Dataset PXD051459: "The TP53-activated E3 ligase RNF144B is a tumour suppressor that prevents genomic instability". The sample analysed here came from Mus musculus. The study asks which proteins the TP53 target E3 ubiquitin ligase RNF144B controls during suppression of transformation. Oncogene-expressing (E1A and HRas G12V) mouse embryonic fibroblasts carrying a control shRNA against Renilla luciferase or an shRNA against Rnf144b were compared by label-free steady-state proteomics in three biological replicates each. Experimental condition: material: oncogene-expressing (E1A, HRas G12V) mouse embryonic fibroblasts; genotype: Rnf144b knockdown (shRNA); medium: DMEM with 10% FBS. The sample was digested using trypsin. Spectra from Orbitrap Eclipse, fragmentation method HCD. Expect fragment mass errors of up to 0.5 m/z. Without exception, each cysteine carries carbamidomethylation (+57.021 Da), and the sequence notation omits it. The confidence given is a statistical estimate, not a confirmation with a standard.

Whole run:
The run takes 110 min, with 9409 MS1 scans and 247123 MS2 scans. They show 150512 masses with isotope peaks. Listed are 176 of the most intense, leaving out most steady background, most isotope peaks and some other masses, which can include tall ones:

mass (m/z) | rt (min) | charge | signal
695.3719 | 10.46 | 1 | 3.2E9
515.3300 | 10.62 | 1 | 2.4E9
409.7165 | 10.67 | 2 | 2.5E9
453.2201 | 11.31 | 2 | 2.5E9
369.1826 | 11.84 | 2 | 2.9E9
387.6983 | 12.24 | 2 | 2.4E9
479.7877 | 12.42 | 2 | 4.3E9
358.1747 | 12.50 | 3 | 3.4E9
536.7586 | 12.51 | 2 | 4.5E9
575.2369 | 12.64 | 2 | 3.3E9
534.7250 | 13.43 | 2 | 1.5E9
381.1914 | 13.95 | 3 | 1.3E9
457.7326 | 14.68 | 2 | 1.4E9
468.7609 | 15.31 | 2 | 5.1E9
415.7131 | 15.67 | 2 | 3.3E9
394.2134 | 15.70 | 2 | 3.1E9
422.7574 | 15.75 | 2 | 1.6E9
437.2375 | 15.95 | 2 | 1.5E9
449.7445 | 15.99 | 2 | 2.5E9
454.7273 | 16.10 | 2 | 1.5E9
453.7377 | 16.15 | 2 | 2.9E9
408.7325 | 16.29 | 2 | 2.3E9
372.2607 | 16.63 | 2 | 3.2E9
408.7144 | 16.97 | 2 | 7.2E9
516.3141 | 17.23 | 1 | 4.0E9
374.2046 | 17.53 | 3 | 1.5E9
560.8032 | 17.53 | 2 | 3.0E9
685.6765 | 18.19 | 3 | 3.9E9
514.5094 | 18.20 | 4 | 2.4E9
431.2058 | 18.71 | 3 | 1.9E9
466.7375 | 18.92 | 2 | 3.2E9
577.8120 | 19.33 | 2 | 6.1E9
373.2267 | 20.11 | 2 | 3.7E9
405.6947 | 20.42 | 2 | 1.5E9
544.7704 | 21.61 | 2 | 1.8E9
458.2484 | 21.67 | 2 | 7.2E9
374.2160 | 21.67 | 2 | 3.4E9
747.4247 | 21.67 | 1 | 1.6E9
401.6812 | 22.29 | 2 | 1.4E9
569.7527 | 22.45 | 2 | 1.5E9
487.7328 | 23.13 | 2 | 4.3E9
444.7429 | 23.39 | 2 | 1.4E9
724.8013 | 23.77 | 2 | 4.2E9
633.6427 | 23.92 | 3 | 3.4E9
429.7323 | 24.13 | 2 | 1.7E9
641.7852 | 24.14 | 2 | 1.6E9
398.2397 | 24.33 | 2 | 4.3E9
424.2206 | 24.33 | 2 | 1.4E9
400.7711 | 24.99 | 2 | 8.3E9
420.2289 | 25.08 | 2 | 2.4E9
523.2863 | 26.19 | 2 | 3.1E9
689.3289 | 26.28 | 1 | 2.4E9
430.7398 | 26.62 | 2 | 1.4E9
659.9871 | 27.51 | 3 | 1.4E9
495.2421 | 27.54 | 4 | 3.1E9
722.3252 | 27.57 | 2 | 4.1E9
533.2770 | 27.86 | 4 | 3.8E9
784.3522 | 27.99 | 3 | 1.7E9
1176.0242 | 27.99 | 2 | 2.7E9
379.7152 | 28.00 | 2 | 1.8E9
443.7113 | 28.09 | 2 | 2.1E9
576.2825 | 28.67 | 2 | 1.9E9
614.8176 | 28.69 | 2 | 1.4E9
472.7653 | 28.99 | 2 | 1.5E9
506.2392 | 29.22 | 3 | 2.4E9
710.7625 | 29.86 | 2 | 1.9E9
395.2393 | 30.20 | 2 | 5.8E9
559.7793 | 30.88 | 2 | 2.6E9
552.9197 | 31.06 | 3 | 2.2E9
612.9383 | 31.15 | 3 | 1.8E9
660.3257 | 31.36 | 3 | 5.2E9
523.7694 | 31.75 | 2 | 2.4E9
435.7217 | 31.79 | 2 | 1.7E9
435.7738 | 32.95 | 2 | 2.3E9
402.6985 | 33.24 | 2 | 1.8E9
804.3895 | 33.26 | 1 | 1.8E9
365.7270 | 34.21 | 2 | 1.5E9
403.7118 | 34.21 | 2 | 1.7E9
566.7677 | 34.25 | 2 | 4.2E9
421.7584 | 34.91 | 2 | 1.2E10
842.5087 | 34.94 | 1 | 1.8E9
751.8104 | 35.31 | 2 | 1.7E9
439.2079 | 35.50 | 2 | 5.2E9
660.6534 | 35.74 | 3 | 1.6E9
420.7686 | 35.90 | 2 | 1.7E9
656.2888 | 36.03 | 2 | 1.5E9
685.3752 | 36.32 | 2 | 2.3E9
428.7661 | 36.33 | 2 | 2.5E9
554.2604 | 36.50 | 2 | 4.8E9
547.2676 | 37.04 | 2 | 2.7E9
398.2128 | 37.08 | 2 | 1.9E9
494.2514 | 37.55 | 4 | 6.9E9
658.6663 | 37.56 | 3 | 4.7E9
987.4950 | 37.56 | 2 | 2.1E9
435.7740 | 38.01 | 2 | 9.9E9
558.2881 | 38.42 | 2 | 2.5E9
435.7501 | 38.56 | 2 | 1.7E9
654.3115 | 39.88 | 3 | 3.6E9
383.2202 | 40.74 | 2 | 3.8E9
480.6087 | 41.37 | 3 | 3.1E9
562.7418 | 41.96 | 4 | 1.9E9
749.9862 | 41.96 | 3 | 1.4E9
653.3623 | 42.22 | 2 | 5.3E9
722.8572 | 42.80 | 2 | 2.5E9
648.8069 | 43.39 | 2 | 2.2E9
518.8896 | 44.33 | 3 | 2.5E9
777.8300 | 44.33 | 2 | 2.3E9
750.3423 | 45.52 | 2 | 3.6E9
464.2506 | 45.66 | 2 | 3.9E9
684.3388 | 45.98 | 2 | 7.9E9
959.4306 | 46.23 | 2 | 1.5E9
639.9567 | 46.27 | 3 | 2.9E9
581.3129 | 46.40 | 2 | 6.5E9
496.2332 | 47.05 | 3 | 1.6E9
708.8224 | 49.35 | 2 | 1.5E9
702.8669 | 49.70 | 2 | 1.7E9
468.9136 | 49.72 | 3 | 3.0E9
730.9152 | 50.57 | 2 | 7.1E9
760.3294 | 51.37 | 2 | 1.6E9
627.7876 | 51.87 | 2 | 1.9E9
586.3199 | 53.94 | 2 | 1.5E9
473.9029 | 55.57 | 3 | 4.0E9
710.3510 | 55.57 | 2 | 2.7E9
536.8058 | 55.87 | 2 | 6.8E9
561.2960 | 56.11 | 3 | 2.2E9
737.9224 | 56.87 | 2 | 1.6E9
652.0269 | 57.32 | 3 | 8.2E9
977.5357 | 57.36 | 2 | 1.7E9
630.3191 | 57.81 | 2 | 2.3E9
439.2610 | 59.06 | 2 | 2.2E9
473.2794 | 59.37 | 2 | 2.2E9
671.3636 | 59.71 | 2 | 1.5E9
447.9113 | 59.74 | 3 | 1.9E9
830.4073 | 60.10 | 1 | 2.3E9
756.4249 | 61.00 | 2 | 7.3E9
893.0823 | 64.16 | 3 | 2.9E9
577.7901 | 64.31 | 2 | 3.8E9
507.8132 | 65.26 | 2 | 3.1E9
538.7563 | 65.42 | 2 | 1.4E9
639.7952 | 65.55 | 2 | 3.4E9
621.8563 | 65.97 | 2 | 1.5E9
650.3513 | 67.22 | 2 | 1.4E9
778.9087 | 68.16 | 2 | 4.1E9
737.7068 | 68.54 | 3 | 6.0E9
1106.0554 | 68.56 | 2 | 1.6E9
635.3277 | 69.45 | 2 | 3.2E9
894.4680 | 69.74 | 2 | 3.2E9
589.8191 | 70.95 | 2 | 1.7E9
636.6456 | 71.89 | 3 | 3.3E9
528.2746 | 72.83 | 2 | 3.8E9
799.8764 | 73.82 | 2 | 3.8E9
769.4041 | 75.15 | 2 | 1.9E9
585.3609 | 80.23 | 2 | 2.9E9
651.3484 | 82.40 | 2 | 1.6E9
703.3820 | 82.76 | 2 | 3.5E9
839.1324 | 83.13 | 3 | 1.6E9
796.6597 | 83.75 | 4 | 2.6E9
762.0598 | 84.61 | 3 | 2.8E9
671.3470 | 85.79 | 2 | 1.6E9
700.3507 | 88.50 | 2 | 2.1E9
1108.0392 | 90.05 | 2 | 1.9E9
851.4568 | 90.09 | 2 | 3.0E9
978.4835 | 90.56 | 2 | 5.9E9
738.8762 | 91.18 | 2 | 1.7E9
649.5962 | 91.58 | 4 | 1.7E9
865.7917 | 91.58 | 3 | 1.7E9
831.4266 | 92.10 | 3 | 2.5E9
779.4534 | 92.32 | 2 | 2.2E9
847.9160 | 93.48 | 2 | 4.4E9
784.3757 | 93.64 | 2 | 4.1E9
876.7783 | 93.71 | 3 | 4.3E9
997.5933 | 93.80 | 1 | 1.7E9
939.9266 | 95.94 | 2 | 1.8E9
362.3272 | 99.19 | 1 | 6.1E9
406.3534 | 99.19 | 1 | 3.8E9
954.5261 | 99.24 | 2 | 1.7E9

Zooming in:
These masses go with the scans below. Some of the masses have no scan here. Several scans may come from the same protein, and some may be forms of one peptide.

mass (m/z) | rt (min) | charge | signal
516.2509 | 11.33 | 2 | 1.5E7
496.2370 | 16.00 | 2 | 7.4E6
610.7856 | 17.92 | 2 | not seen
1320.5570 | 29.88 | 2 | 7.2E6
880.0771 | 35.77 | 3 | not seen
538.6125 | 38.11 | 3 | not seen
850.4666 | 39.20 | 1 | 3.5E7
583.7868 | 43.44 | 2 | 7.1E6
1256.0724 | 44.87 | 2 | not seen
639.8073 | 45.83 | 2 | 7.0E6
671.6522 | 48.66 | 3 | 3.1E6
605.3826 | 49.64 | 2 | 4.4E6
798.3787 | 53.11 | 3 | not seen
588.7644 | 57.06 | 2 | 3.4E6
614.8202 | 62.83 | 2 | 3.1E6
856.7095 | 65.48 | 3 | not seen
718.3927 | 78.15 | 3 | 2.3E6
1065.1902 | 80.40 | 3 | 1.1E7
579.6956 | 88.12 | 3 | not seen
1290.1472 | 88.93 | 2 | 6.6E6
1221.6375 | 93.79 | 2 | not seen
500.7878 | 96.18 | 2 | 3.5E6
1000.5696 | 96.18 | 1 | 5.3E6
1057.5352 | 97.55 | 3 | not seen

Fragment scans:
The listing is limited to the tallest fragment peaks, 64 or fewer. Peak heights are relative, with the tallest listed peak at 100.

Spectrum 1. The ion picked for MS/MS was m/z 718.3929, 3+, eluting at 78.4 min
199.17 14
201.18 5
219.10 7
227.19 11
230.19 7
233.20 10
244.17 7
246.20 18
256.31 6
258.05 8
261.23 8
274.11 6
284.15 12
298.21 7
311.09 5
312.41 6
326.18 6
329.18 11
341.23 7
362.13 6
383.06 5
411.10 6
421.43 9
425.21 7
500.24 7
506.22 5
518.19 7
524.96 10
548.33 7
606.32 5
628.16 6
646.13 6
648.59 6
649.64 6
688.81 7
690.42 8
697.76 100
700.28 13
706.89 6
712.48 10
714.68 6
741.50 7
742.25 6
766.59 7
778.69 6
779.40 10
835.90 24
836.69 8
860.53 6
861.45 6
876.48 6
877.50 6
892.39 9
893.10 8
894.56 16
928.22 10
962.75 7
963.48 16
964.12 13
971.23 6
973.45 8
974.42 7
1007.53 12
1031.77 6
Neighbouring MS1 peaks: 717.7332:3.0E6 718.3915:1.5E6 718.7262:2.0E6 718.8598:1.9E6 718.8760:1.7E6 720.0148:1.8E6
Best candidate: no confident match

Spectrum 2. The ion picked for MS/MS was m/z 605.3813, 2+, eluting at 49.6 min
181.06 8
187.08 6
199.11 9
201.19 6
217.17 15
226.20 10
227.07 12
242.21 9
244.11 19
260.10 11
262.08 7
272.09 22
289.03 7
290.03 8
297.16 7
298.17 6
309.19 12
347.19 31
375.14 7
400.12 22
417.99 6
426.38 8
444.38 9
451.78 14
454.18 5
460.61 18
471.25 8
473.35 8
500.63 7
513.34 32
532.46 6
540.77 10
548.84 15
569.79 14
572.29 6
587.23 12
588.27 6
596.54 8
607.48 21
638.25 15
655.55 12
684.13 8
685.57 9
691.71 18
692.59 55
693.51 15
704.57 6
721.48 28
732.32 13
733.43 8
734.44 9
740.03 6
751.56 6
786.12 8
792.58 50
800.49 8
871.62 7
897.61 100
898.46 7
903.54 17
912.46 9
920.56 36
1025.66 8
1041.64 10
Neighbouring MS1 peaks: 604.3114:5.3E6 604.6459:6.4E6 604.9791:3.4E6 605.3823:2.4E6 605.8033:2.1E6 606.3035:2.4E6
Best candidate: ALKPDLVNVIK
Assignment confidence: 99%
Source protein: DNA polymerase alpha catalytic subunit (Pola1, P33609)
Peak identities:
m/z 242.21: y2-H2O
m/z 260.10: y2
m/z 473.35: y4
m/z 513.34: y9(2+)
m/z 569.79: y10(2+)
m/z 572.29: y5
m/z 596.54: p-H2O(2+)
m/z 638.25: b6
m/z 685.57: y6
m/z 800.49: y7
m/z 897.61: y8
m/z 898.46: y8+i
m/z 1025.66: y9

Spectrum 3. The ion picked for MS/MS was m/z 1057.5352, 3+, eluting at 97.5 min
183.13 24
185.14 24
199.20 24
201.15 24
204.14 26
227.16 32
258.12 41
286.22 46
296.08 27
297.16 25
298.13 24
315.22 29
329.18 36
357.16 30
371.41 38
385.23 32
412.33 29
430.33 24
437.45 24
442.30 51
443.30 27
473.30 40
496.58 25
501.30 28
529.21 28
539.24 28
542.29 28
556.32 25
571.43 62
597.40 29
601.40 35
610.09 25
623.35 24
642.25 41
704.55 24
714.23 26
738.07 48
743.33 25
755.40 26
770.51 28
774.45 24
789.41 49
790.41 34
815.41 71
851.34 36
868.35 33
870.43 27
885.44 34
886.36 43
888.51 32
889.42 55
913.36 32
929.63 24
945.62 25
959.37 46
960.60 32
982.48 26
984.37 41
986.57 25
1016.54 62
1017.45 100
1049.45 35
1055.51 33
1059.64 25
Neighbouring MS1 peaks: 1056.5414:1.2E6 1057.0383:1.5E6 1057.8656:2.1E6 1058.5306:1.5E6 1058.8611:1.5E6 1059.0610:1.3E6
Best candidate: IISGSSGSLLSSGSQESDSSQSAKKDMLAALK via the M+1 peak
Assignment confidence: 45%
Source protein: FERM domain-containing protein 4A (Frmd4a, Q8BIE6), if the peptide is right
Peak identities:
m/z 199.20: a2
m/z 227.16: b2
m/z 258.12: y5(2+)
m/z 286.22: a3
m/z 296.08: b3-H2O
m/z 743.33: y7-H2O
m/z 789.41: b17(2+)
m/z 889.42: y8
m/z 1017.45: y9

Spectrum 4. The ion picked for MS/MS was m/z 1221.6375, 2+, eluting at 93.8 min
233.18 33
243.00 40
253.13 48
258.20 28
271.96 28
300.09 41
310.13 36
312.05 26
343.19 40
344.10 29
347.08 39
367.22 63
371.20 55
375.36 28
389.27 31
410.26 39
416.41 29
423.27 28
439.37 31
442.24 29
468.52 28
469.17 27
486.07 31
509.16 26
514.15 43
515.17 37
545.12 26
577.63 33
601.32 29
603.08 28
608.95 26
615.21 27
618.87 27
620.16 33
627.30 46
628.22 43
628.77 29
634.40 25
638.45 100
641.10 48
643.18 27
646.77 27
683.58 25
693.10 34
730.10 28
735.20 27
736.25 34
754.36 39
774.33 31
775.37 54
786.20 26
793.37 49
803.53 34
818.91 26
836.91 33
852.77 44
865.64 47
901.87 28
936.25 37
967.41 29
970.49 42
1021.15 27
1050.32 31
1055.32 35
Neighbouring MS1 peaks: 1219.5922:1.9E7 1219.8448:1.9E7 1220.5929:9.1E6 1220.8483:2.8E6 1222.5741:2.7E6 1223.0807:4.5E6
Best candidate: DHGGFLFITPTFQNLDGLPVPR via the M+1 peak
Assignment confidence: 99%
Source protein: Zinc finger FYVE domain-containing protein 16 (Zfyve16, Q80U44)
Peak identities:
m/z 253.13: b2
m/z 310.13: b3
m/z 367.22: b4
m/z 371.20: y3
m/z 514.15: b5
m/z 627.30: b6
m/z 638.45: y6
m/z 774.33: b7
m/z 970.49: b9-H2O

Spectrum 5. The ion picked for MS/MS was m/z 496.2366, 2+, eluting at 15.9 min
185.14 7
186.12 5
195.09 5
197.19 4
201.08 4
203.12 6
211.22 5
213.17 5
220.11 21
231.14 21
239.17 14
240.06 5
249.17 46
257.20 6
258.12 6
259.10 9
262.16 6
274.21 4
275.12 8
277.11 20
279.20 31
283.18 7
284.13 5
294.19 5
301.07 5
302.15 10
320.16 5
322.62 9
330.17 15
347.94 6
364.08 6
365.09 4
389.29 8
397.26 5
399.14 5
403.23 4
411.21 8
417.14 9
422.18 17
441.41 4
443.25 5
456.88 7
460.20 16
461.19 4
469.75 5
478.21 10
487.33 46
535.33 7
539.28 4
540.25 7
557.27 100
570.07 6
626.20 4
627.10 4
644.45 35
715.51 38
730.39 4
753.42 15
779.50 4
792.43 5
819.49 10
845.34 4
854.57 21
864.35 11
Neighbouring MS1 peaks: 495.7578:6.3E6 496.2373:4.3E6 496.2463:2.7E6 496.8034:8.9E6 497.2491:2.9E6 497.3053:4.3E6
Best candidate: HTAFICDK
Assignment confidence: 99%
Source protein: Phosphopantothenate--cysteine ligase (Ppcs, Q8VDG5)
Peak identities:
m/z 211.22: a2
m/z 239.17: b2
m/z 262.16: y2
m/z 422.18: y3
m/z 487.33: p-H2O(2+)
m/z 535.33: y4
m/z 730.39: b6
m/z 753.42: y6
m/z 845.34: b7
m/z 854.57: y7

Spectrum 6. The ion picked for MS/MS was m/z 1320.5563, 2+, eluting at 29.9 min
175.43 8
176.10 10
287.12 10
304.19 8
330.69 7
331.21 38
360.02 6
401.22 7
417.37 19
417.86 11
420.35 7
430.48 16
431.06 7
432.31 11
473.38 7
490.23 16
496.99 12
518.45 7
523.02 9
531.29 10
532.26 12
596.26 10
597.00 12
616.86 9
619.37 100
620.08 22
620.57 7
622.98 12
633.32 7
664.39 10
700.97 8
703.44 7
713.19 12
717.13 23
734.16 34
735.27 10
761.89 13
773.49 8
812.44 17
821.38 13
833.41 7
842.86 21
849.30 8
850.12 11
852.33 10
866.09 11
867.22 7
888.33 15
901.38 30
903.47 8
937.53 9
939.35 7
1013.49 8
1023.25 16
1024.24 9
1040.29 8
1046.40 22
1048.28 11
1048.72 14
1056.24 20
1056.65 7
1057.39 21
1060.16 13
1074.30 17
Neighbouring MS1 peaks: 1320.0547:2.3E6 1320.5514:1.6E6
Best candidate: SSSSVTTSEAHPSTPCSSDDSDLER via the M+1 peak
Assignment confidence: 99%
Source protein: Vasodilator-stimulated phosphoprotein (Vasp, P70460)
Peak identities:
m/z 287.12: y2-NH3
m/z 304.19: y2
m/z 331.21: b4-H2O
m/z 417.37: y3
m/z 431.06: b5-NH3
m/z 531.29: b6-H2O
m/z 532.26: y4
m/z 619.37: y5
m/z 717.13: y6-NH3
m/z 734.16: y6
m/z 735.27: y6+i
m/z 849.30: y7
m/z 866.09: b9
m/z 867.22: b9+i
m/z 937.53: b10
m/z 1023.25: y9
m/z 1024.24: y9+i
m/z 1056.24: b11-H2O
m/z 1074.30: b11

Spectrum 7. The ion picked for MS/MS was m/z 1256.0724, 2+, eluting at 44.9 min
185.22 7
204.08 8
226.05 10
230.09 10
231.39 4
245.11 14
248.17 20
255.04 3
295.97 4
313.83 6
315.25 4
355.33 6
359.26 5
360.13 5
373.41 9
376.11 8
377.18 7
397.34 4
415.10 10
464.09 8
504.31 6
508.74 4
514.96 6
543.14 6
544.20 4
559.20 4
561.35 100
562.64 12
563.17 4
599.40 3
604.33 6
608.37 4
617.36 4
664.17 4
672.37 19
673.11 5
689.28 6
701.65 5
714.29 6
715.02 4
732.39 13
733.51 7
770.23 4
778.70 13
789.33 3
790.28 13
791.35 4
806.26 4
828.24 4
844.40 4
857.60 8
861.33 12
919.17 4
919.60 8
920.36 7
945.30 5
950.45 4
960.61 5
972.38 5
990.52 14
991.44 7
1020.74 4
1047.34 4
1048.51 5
Best candidate: KPFMLDEEGDAQTEETQPSETK via the M+1 peak
Assignment confidence: 99%
Source protein: Eukaryotic translation initiation factor 2 subunit 2 (Eif2s2, Q99L45)
Peak identities:
m/z 226.05: b2
m/z 230.09: y2-H2O
m/z 248.17: y2
m/z 355.33: b3-H2O
m/z 359.26: y3-H2O
m/z 360.13: y3-NH3
m/z 373.41: b3
m/z 504.31: b4
m/z 561.35: y5
m/z 599.40: b5-H2O
m/z 617.36: b5
m/z 672.37: y6-NH3
m/z 689.28: y6
m/z 714.29: b6-H2O
m/z 732.39: b6
m/z 733.51: b6+i
m/z 790.28: y7
m/z 791.35: y7+i
m/z 844.40: b7-NH3
m/z 861.33: b7
m/z 919.60: y8
m/z 972.38: b8-H2O
m/z 990.52: b8
m/z 991.44: b8+i
m/z 1048.51: y9

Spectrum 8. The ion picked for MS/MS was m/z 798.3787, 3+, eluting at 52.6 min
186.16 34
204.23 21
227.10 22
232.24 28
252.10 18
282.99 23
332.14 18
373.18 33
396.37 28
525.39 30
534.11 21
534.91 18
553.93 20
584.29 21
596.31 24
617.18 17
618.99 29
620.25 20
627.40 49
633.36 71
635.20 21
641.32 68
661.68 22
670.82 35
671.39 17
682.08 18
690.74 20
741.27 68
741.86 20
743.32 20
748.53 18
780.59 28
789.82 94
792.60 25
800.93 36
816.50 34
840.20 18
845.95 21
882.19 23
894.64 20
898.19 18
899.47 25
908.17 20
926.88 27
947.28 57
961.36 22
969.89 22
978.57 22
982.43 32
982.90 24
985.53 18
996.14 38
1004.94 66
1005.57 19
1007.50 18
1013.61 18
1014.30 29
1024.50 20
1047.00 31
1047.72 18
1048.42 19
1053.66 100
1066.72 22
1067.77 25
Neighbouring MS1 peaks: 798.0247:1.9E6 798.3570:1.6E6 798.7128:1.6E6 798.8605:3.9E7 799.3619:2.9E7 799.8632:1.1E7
Best candidate: GKDEAMAIGGHWSPSLDGPNPEK
Assignment confidence: 99%
Source protein: Cell division cycle and apoptosis regulator protein 1 (Ccar1, Q8CH18)
Peak identities:
m/z 186.16: b2
m/z 373.18: y3
m/z 525.39: b11-H2O(2+)
m/z 584.29: y5
m/z 627.40: b12(2+)
m/z 641.32: y6
m/z 670.82: b13(2+)
m/z 789.82: y15(2+)
m/z 792.60: p-H2O(3+)
m/z 816.50: b8
m/z 845.95: y16(2+)
m/z 947.28: y18(2+)
m/z 982.43: y19(2+)
m/z 1047.00: y20(2+)
m/z 1053.66: y10

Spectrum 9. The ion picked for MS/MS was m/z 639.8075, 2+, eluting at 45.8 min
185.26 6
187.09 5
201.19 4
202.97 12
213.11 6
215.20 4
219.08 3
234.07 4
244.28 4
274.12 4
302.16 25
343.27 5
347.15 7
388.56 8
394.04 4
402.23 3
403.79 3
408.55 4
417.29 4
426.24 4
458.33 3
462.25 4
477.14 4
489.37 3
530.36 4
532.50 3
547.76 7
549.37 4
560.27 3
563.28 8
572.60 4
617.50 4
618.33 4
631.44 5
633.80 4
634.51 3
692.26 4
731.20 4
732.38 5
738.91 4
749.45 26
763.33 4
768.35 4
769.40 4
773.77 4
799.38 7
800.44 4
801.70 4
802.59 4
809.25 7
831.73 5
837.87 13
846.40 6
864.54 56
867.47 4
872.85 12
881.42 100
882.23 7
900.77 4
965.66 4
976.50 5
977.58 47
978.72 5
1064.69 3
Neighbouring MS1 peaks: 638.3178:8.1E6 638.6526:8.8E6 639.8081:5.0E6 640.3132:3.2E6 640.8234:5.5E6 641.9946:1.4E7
Best candidate: SDVLDGETDLSK
Assignment confidence: 99%
Source protein: Zinc finger FYVE domain-containing protein 16 (Zfyve16, Q80U44)
Peak identities:
m/z 202.97: b2
m/z 234.07: y2
m/z 274.12: a3
m/z 302.16: b3
m/z 462.25: y4
m/z 530.36: b5
m/z 563.28: y5
m/z 692.26: y6
m/z 732.38: y7-NH3
m/z 749.45: y7
m/z 799.38: b8-H2O
m/z 800.44: b8-H2O+i
m/z 846.40: y8-H2O
m/z 864.54: y8
m/z 977.58: y9
m/z 978.72: y9+i

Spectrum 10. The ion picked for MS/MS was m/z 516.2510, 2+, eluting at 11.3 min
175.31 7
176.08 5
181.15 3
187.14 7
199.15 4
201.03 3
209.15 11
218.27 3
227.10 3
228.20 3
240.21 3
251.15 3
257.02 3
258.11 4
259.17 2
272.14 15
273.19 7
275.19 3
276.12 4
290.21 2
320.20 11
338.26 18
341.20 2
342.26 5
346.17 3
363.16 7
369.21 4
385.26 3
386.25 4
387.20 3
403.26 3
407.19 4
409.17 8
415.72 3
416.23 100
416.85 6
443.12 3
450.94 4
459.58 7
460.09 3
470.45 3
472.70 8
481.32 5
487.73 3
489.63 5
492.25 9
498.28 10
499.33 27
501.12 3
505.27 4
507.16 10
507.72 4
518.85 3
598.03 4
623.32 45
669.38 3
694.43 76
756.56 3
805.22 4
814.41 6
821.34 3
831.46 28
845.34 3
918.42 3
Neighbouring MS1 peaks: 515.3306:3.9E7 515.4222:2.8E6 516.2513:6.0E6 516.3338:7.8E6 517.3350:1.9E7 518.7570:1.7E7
Best candidate: SLHAMESTR
Assignment confidence: 99%
Source protein: Structural maintenance of chromosomes protein 3 (Smc3, Q9CW03)
Peak identities:
m/z 175.31: y1
m/z 276.12: y2
m/z 320.20: b3-H2O
m/z 338.26: b3
m/z 363.16: y3
m/z 409.17: b4
m/z 416.23: y7(2+)
m/z 492.25: y4
m/z 507.16: p-H2O(2+)
m/z 623.32: y5
m/z 669.38: b6
m/z 694.43: y6
m/z 814.41: y7-NH3
m/z 831.46: y7

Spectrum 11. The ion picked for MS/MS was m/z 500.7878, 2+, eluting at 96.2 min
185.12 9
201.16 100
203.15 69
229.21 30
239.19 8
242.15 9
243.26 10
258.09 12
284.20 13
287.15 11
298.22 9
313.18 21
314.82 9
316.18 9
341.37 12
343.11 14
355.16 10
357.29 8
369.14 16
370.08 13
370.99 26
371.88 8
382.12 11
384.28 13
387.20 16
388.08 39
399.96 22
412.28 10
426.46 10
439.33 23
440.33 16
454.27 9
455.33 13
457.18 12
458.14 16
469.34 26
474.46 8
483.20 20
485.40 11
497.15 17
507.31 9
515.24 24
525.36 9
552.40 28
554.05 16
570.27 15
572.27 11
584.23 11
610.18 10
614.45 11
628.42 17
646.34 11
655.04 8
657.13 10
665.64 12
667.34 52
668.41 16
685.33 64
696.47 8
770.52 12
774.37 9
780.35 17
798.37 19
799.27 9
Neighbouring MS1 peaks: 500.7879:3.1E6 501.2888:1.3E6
Best candidate: DLSAAGIGLLA
Assignment confidence: 98%
Source protein: Matrin-3 (Matr3, Q8K310)
Peak identities:
m/z 185.12: y2-H2O
m/z 201.16: a2
m/z 203.15: y2
m/z 229.21: b2
m/z 298.22: b3-H2O or y3-H2O
m/z 316.18: b3 or y3
m/z 369.14: b4-H2O
m/z 387.20: b4
m/z 458.14: b5
m/z 497.15: b6-H2O
m/z 515.24: b6
m/z 614.45: y7
m/z 628.42: b7
m/z 667.34: b8-H2O
m/z 668.41: b8-H2O+i
m/z 685.33: y8 or b8
m/z 780.35: b9-H2O
m/z 798.37: b9
m/z 799.27: b9+i

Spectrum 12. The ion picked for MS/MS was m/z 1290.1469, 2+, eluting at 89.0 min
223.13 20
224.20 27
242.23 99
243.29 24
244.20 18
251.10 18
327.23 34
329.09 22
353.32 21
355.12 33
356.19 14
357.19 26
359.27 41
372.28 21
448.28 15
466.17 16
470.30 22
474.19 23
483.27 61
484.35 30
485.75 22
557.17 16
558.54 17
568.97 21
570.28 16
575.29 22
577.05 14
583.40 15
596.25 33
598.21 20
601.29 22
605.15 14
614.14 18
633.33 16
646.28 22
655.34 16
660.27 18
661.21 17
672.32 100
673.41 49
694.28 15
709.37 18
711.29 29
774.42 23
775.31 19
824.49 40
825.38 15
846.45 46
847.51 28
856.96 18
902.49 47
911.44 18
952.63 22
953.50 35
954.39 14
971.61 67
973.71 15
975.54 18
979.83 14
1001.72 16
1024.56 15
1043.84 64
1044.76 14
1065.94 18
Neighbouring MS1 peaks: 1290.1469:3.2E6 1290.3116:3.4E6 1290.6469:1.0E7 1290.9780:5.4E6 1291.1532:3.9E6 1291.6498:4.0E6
Best candidate: RAEISN[Deamidated]AIDQYVTGTIGEGEDLVK
Assignment confidence: 75%
Source protein: Bifunctional purine biosynthesis protein ATIC (Atic, Q9CWJ9), if the peptide is right
Peak identities:
m/z 357.19: b3
m/z 359.27: y3
m/z 470.30: b4
m/z 474.19: y4
m/z 557.17: b5
m/z 655.34: b6-NH3
m/z 660.27: y6
m/z 672.32: b6
m/z 673.41: b6+i
m/z 846.45: y8
m/z 847.51: y8+i
m/z 953.50: b9-H2O
m/z 971.61: b9

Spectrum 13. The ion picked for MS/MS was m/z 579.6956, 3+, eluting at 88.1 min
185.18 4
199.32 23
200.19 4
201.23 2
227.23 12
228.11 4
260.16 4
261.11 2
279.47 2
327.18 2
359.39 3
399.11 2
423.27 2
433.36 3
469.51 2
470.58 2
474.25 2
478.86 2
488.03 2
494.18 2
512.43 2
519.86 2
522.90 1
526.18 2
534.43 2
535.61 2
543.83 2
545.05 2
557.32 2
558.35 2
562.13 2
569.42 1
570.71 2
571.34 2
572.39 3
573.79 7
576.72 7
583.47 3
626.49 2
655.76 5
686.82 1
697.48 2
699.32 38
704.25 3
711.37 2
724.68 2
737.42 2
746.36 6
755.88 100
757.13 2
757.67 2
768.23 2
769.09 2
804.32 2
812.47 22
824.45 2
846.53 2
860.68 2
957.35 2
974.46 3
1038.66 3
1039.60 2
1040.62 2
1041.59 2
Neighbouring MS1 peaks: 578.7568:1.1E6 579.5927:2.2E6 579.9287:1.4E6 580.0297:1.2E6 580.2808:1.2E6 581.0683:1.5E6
Best candidate: ILISLRPQELVDVIK via the M+1 peak
Assignment confidence: 90%
Not ruled out: LLNLDKNLLQSIPKK - 5%
Another sequence also explains some of the peaks.
Peak identities under the best match:
m/z 199.32: a2
m/z 227.23: b2
m/z 260.16: y2
m/z 359.39: y3
m/z 655.76: y11(2+)
m/z 699.32: y12(2+)
m/z 755.88: y13(2+)
m/z 812.47: y14(2+)

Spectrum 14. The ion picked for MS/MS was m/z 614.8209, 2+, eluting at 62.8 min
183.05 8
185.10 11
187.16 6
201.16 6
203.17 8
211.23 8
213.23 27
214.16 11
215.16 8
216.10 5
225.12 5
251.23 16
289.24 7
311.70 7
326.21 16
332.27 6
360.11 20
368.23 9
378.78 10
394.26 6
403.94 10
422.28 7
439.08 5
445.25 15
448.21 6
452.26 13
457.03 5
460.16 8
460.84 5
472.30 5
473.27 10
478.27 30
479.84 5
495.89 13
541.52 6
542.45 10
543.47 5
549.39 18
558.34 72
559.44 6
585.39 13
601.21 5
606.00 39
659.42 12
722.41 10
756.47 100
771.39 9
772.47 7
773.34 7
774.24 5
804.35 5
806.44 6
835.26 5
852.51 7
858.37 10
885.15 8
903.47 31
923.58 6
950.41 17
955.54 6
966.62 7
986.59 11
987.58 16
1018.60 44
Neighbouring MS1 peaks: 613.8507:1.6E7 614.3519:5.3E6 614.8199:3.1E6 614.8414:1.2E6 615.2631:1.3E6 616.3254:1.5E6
Best candidate: LPDFPLQENR
Assignment confidence: 99%
Source protein: Zinc finger FYVE domain-containing protein 16 (Zfyve16, Q80U44)
Peak identities:
m/z 183.05: a2
m/z 211.23: b2
m/z 289.24: y2
m/z 326.21: b3
m/z 378.78: y6(2+)
m/z 445.25: a4
m/z 452.26: y7(2+)
m/z 473.27: b4
m/z 549.39: y9-H2O(2+)
m/z 558.34: y9(2+)
m/z 606.00: p-H2O(2+)
m/z 659.42: y5
m/z 756.47: y6
m/z 903.47: y7
m/z 923.58: b8-NH3
m/z 1018.60: y8

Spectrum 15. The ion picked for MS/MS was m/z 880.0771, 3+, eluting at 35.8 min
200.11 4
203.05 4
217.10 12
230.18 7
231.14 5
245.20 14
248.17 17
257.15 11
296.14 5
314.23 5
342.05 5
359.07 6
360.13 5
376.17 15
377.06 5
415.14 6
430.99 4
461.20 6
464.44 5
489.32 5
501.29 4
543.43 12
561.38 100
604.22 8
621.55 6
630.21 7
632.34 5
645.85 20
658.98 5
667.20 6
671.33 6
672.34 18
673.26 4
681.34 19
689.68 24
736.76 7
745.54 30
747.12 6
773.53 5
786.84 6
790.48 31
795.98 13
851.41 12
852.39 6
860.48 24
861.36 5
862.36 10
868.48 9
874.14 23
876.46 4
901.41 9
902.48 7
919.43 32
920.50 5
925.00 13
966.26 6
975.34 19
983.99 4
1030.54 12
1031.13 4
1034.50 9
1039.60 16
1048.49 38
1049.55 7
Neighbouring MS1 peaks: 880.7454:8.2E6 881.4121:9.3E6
Best candidate: KKPFMLDEEGDAQTEETQPSETK
Assignment confidence: 99%
Source protein: Eukaryotic translation initiation factor 2 subunit 2 (Eif2s2, Q99L45)
Peak identities:
m/z 230.18: y2-H2O
m/z 248.17: y2
m/z 257.15: b2
m/z 464.44: y4
m/z 501.29: b4
m/z 543.43: y5-H2O
m/z 561.38: y5
m/z 632.34: b5
m/z 645.85: b11(2+)
m/z 671.33: y6-H2O
m/z 672.34: y6-NH3 or b12-H2O(2+)
m/z 681.34: b12(2+)
m/z 745.54: b6 or b13(2+)
m/z 790.48: y7
m/z 795.98: b14(2+)
m/z 851.41: b15-H2O(2+)
m/z 860.48: b7 or b15(2+)
m/z 874.14: p-H2O(3+)
m/z 901.41: y8-H2O
m/z 919.43: y8
m/z 920.50: y8+i
m/z 925.00: b16(2+)
m/z 975.34: b17(2+)
m/z 1030.54: y9-H2O or b18-H2O(2+)
m/z 1039.60: b18(2+)
m/z 1048.49: y9
m/z 1049.55: y9+i

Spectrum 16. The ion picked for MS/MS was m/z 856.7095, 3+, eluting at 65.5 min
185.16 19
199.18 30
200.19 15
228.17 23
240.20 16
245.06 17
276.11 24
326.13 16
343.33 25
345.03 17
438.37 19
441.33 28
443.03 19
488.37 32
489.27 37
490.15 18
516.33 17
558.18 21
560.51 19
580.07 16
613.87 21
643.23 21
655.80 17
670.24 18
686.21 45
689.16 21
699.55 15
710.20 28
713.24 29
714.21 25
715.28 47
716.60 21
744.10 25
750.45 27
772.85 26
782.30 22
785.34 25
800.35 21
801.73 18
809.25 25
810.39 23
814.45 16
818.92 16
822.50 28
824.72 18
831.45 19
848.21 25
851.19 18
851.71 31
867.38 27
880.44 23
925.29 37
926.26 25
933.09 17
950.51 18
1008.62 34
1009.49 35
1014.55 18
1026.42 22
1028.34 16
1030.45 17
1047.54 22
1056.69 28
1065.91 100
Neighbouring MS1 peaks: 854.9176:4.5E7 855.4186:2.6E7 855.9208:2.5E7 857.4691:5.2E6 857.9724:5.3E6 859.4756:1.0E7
Best candidate: RAQCYMDTEQFEEAVRDYEK
Assignment confidence: 99%
Source protein: DnaJ homolog subfamily C member 7 (Dnajc7, Q9QYI3)
Peak identities:
m/z 228.17: b2
m/z 276.11: y2
m/z 516.33: b4
m/z 643.23: y10(2+)
m/z 710.20: y5
m/z 809.25: y6
m/z 822.50: y13(2+)
m/z 880.44: y7 or b14(2+)
m/z 925.29: b7
m/z 926.26: b7+i
m/z 1009.49: y8
m/z 1026.42: b8
m/z 1065.91: b17(2+)

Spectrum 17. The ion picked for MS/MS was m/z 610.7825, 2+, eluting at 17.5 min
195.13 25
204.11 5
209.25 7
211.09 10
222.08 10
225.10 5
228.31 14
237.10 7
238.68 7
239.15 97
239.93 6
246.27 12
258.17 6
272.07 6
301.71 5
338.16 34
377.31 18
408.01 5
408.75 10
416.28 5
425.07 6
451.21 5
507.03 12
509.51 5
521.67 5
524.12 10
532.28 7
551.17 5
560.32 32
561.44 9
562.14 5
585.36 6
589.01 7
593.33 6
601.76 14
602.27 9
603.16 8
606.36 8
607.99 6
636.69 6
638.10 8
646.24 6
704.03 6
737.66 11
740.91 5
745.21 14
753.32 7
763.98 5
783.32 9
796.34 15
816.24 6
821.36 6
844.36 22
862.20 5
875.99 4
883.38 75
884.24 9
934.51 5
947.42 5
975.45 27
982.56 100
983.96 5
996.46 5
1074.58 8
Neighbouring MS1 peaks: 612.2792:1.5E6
Best candidate: THVSCCVMVK
Assignment confidence: 99%
Source protein: DNA polymerase alpha catalytic subunit (Pola1, P33609)
Peak identities:
m/z 211.09: a2
m/z 222.08: b2-NH3
m/z 239.15: b2
m/z 246.27: y2
m/z 338.16: b3
m/z 377.31: y3
m/z 560.32: y9(2+)
m/z 585.36: b5
m/z 601.76: p-H2O(2+)
m/z 745.21: b6
m/z 796.34: y6
m/z 844.36: b7
m/z 883.38: y7
m/z 884.24: y7+i
m/z 947.42: a8
m/z 975.45: b8
m/z 982.56: y8
m/z 1074.58: b9

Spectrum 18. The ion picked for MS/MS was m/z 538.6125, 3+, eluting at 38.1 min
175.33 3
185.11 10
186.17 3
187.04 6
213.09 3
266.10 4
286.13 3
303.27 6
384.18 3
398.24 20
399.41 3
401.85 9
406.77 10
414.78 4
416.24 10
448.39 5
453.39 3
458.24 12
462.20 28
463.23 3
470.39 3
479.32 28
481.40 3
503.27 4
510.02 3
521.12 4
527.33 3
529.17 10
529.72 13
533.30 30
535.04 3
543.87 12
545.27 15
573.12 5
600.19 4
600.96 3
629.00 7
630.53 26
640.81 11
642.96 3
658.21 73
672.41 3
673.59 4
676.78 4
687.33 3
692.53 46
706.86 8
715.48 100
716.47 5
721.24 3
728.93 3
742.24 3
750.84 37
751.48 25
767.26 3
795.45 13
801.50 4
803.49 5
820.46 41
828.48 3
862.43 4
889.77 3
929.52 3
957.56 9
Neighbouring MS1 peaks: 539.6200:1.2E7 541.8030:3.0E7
Best candidate: LAN[Deamidated]GLGREEAVAEGAR
Assignment confidence: 95%
Source protein: Interferon regulatory factor 2-binding protein 1 (Irf2bp1, Q8R3Y8)
Peak identities:
m/z 185.11: b2
m/z 286.13: y3-NH3
m/z 303.27: y3
m/z 401.85: y8(2+)
m/z 406.77: b8(2+)
m/z 462.20: b9-H2O(2+)
m/z 470.39: b5
m/z 503.27: y5
m/z 527.33: b6
m/z 658.21: y13(2+)
m/z 715.48: y14(2+)
m/z 750.84: y15(2+)

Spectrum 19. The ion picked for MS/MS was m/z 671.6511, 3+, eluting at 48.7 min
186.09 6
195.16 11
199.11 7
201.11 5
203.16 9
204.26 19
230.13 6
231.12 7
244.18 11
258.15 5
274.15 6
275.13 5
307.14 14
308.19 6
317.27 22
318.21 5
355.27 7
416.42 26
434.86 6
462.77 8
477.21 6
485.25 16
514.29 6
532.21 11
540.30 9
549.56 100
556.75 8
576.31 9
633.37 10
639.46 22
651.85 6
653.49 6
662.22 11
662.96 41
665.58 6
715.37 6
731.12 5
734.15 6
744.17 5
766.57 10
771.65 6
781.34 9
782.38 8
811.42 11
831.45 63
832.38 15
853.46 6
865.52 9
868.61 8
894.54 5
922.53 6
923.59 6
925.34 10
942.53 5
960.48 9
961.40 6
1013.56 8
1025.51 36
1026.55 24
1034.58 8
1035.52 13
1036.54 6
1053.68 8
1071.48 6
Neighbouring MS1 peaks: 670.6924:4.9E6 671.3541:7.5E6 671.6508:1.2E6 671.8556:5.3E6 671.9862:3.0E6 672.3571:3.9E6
Best candidate: VPSAGGGIGDGGQEPTTGNWR
Assignment confidence: 99%
Source protein: Dynamin-1-like protein (Dnm1l, Q8K1M6)
Peak identities:
m/z 317.27: y5(2+)
m/z 355.27: b4
m/z 416.42: y7(2+)
m/z 434.86: b11(2+)
m/z 514.29: y4-H2O
m/z 532.21: y4
m/z 633.37: y5
m/z 639.46: b8
m/z 811.42: b10
m/z 831.45: y7
m/z 832.38: y7+i
m/z 865.52: y18(2+)
m/z 868.61: b11
m/z 925.34: b12
m/z 942.53: y8-H2O
m/z 960.48: y8
m/z 961.40: y8+i
m/z 1035.52: b13-H2O
m/z 1053.68: b13
m/z 1071.48: y9-NH3

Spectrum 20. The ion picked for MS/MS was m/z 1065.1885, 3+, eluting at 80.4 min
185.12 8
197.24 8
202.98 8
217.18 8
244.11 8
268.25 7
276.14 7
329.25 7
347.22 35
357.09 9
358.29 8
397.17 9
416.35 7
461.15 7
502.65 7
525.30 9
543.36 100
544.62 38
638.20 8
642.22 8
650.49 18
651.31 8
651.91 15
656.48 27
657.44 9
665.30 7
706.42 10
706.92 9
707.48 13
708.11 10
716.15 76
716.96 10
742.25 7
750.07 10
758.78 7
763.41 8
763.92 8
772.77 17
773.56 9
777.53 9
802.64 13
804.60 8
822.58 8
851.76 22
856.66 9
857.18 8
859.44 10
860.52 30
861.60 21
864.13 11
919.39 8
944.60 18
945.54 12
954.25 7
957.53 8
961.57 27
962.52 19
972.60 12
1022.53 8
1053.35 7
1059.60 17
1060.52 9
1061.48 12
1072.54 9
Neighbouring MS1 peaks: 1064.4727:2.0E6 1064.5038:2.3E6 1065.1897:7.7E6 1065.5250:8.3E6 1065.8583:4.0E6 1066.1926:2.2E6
Best candidate: TTEELDRVDQNELVSASESQTGFLPVAEK via the M+1 peak
Assignment confidence: 45%
Not ruled out: TTEELDRVDQN[Deamidated]ELVSASESQTGFLPVAEK - 35%; TTEELDRVDQ[Deamidated]NELVSASESQTGFLPVAEK - 5%
Source protein: High affinity cationic amino acid transporter 1 (Slc7a1, Q09143)
Peak identities under the best match:
m/z 185.12: b2-H2O
m/z 276.14: y2
m/z 329.25: y3-H2O
m/z 347.22: y3
m/z 461.15: b4
m/z 525.30: y5-H2O
m/z 543.36: y5
m/z 656.48: y6
m/z 657.44: y6+i
m/z 716.15: b12(2+)
m/z 856.66: b15-H2O(2+)
m/z 860.52: y8
m/z 944.60: b8 or b17(2+)
m/z 961.57: y9
m/z 962.52: y9+i
m/z 1059.60: b9
m/z 1060.52: b9+i

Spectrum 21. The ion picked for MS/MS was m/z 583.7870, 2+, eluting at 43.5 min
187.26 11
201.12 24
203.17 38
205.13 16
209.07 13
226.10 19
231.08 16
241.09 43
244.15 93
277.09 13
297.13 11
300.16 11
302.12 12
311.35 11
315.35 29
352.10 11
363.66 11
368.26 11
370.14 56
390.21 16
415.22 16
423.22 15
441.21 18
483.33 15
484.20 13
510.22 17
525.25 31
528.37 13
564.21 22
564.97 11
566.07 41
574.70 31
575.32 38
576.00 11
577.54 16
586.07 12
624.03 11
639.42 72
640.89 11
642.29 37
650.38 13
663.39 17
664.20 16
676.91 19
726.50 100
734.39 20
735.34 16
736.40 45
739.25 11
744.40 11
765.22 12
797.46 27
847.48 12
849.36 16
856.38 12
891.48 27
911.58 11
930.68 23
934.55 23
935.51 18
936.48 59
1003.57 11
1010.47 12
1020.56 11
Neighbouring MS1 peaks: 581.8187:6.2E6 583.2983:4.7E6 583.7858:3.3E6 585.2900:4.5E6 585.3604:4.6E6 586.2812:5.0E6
Best candidate: [Gln->pyro-Glu]-QEEASGGPLAPK
Assignment confidence: 99%
Source protein: Vasodilator-stimulated phosphoprotein (Vasp, P70460)
Peak identities:
m/z 241.09: b2
m/z 244.15: y2
m/z 315.35: y3
m/z 352.10: b3-H2O
m/z 370.14: b3
m/z 423.22: b4-H2O
m/z 441.21: b4
m/z 510.22: b5-H2O
m/z 525.25: y5
m/z 528.37: y11(2+) or b5
m/z 574.70: p-H2O(2+)
m/z 639.42: y7
m/z 642.29: b7
m/z 726.50: y8
m/z 739.25: b8
m/z 797.46: y9
m/z 1020.56: b11

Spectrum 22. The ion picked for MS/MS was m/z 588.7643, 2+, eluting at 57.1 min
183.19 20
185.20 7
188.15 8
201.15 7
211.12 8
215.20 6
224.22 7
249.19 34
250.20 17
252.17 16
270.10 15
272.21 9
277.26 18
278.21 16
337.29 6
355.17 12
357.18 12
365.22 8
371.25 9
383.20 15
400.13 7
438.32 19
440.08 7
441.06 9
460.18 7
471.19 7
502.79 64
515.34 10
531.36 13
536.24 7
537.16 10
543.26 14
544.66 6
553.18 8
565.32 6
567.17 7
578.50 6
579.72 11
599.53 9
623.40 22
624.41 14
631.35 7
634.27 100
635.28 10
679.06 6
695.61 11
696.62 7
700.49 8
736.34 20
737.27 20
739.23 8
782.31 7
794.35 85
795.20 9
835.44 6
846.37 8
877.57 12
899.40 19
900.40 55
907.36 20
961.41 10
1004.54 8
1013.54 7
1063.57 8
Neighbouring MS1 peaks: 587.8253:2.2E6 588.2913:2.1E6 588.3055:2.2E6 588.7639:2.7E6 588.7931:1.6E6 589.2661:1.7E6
Best candidate: N[Deamidated]GPLCPVCMK
Assignment confidence: 98%
Source protein: DNA polymerase alpha catalytic subunit (Pola1, P33609)
Peak identities:
m/z 252.17: b3-H2O
m/z 270.10: b3
m/z 278.21: y2
m/z 355.17: a4
m/z 365.22: b4-H2O
m/z 383.20: b4
m/z 438.32: y3
m/z 502.79: y8(2+)
m/z 531.36: y9(2+)
m/z 537.16: y4
m/z 543.26: b5
m/z 579.72: p-H2O(2+)
m/z 634.27: y5
m/z 635.28: y5+i
m/z 739.23: b7
m/z 794.35: y6
m/z 795.20: y6+i
m/z 899.40: b8
m/z 907.36: y7
m/z 1004.54: y8
m/z 1013.54: b9-NH3

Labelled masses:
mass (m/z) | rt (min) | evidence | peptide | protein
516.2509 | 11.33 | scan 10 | SLHAMESTR | Smc3
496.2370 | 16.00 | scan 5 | HTAFICDK | Ppcs
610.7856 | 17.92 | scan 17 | THVSCCVMVK | Pola1
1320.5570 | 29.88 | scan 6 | SSSSVTTSEAHPSTPCSSDDSDLER via the M+1 peak | Vasp
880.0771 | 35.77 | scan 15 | KKPFMLDEEGDAQTEETQPSETK | Eif2s2
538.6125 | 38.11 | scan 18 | LAN[Deamidated]GLGREEAVAEGAR | Irf2bp1
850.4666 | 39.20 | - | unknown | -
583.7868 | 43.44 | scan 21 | [Gln->pyro-Glu]-QEEASGGPLAPK | Vasp
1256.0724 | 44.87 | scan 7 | KPFMLDEEGDAQTEETQPSETK via the M+1 peak | Eif2s2
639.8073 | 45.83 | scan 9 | SDVLDGETDLSK | Zfyve16
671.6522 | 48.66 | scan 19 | VPSAGGGIGDGGQEPTTGNWR | Dnm1l
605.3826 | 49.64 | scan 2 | ALKPDLVNVIK | Pola1
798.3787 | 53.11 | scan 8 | GKDEAMAIGGHWSPSLDGPNPEK | Ccar1
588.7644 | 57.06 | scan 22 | N[Deamidated]GPLCPVCMK | Pola1
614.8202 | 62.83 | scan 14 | LPDFPLQENR | Zfyve16
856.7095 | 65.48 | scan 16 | RAQCYMDTEQFEEAVRDYEK | Dnajc7
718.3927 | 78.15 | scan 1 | unknown | -
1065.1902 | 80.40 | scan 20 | TTEELDRVDQNELVSASESQTGFLPVAEK via the M+1 peak (modification uncertain) | Slc7a1
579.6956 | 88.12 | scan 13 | ILISLRPQELVDVIK via the M+1 peak | -
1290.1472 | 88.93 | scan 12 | RAEISN[Deamidated]AIDQYVTGTIGEGEDLVK (uncertain) | Atic, if the peptide is right
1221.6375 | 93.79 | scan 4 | DHGGFLFITPTFQNLDGLPVPR via the M+1 peak | Zfyve16
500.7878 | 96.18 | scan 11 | DLSAAGIGLLA | Matr3
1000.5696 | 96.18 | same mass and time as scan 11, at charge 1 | DLSAAGIGLLA | Matr3
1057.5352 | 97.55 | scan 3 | IISGSSGSLLSSGSQESDSSQSAKKDMLAALK via the M+1 peak (only a guess) | Frmd4a, if the peptide is right

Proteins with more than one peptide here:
- Scans 2, 17 and 22: 3 peptides of DNA polymerase alpha catalytic subunit (Pola1, P33609). These scans cover residues 376-385, 524-534 and 1371-1380 of its 1465 residues.
- Scans 4, 9 and 14: 3 peptides of Zinc finger FYVE domain-containing protein 16 (Zfyve16, Q80U44). These scans cover residues 323-332, 413-424 and 1136-1157 of its 1528 residues.
- Scans 6 and 21: 2 peptides of Vasodilator-stimulated phosphoprotein (Vasp, P70460). These scans cover residues 237-248 and 317-341 of its 375 residues.
- Scans 7 and 15: 2 peptides of Eukaryotic translation initiation factor 2 subunit 2 (Eif2s2, Q99L45). These scans cover residues 20-42 of its 331 residues.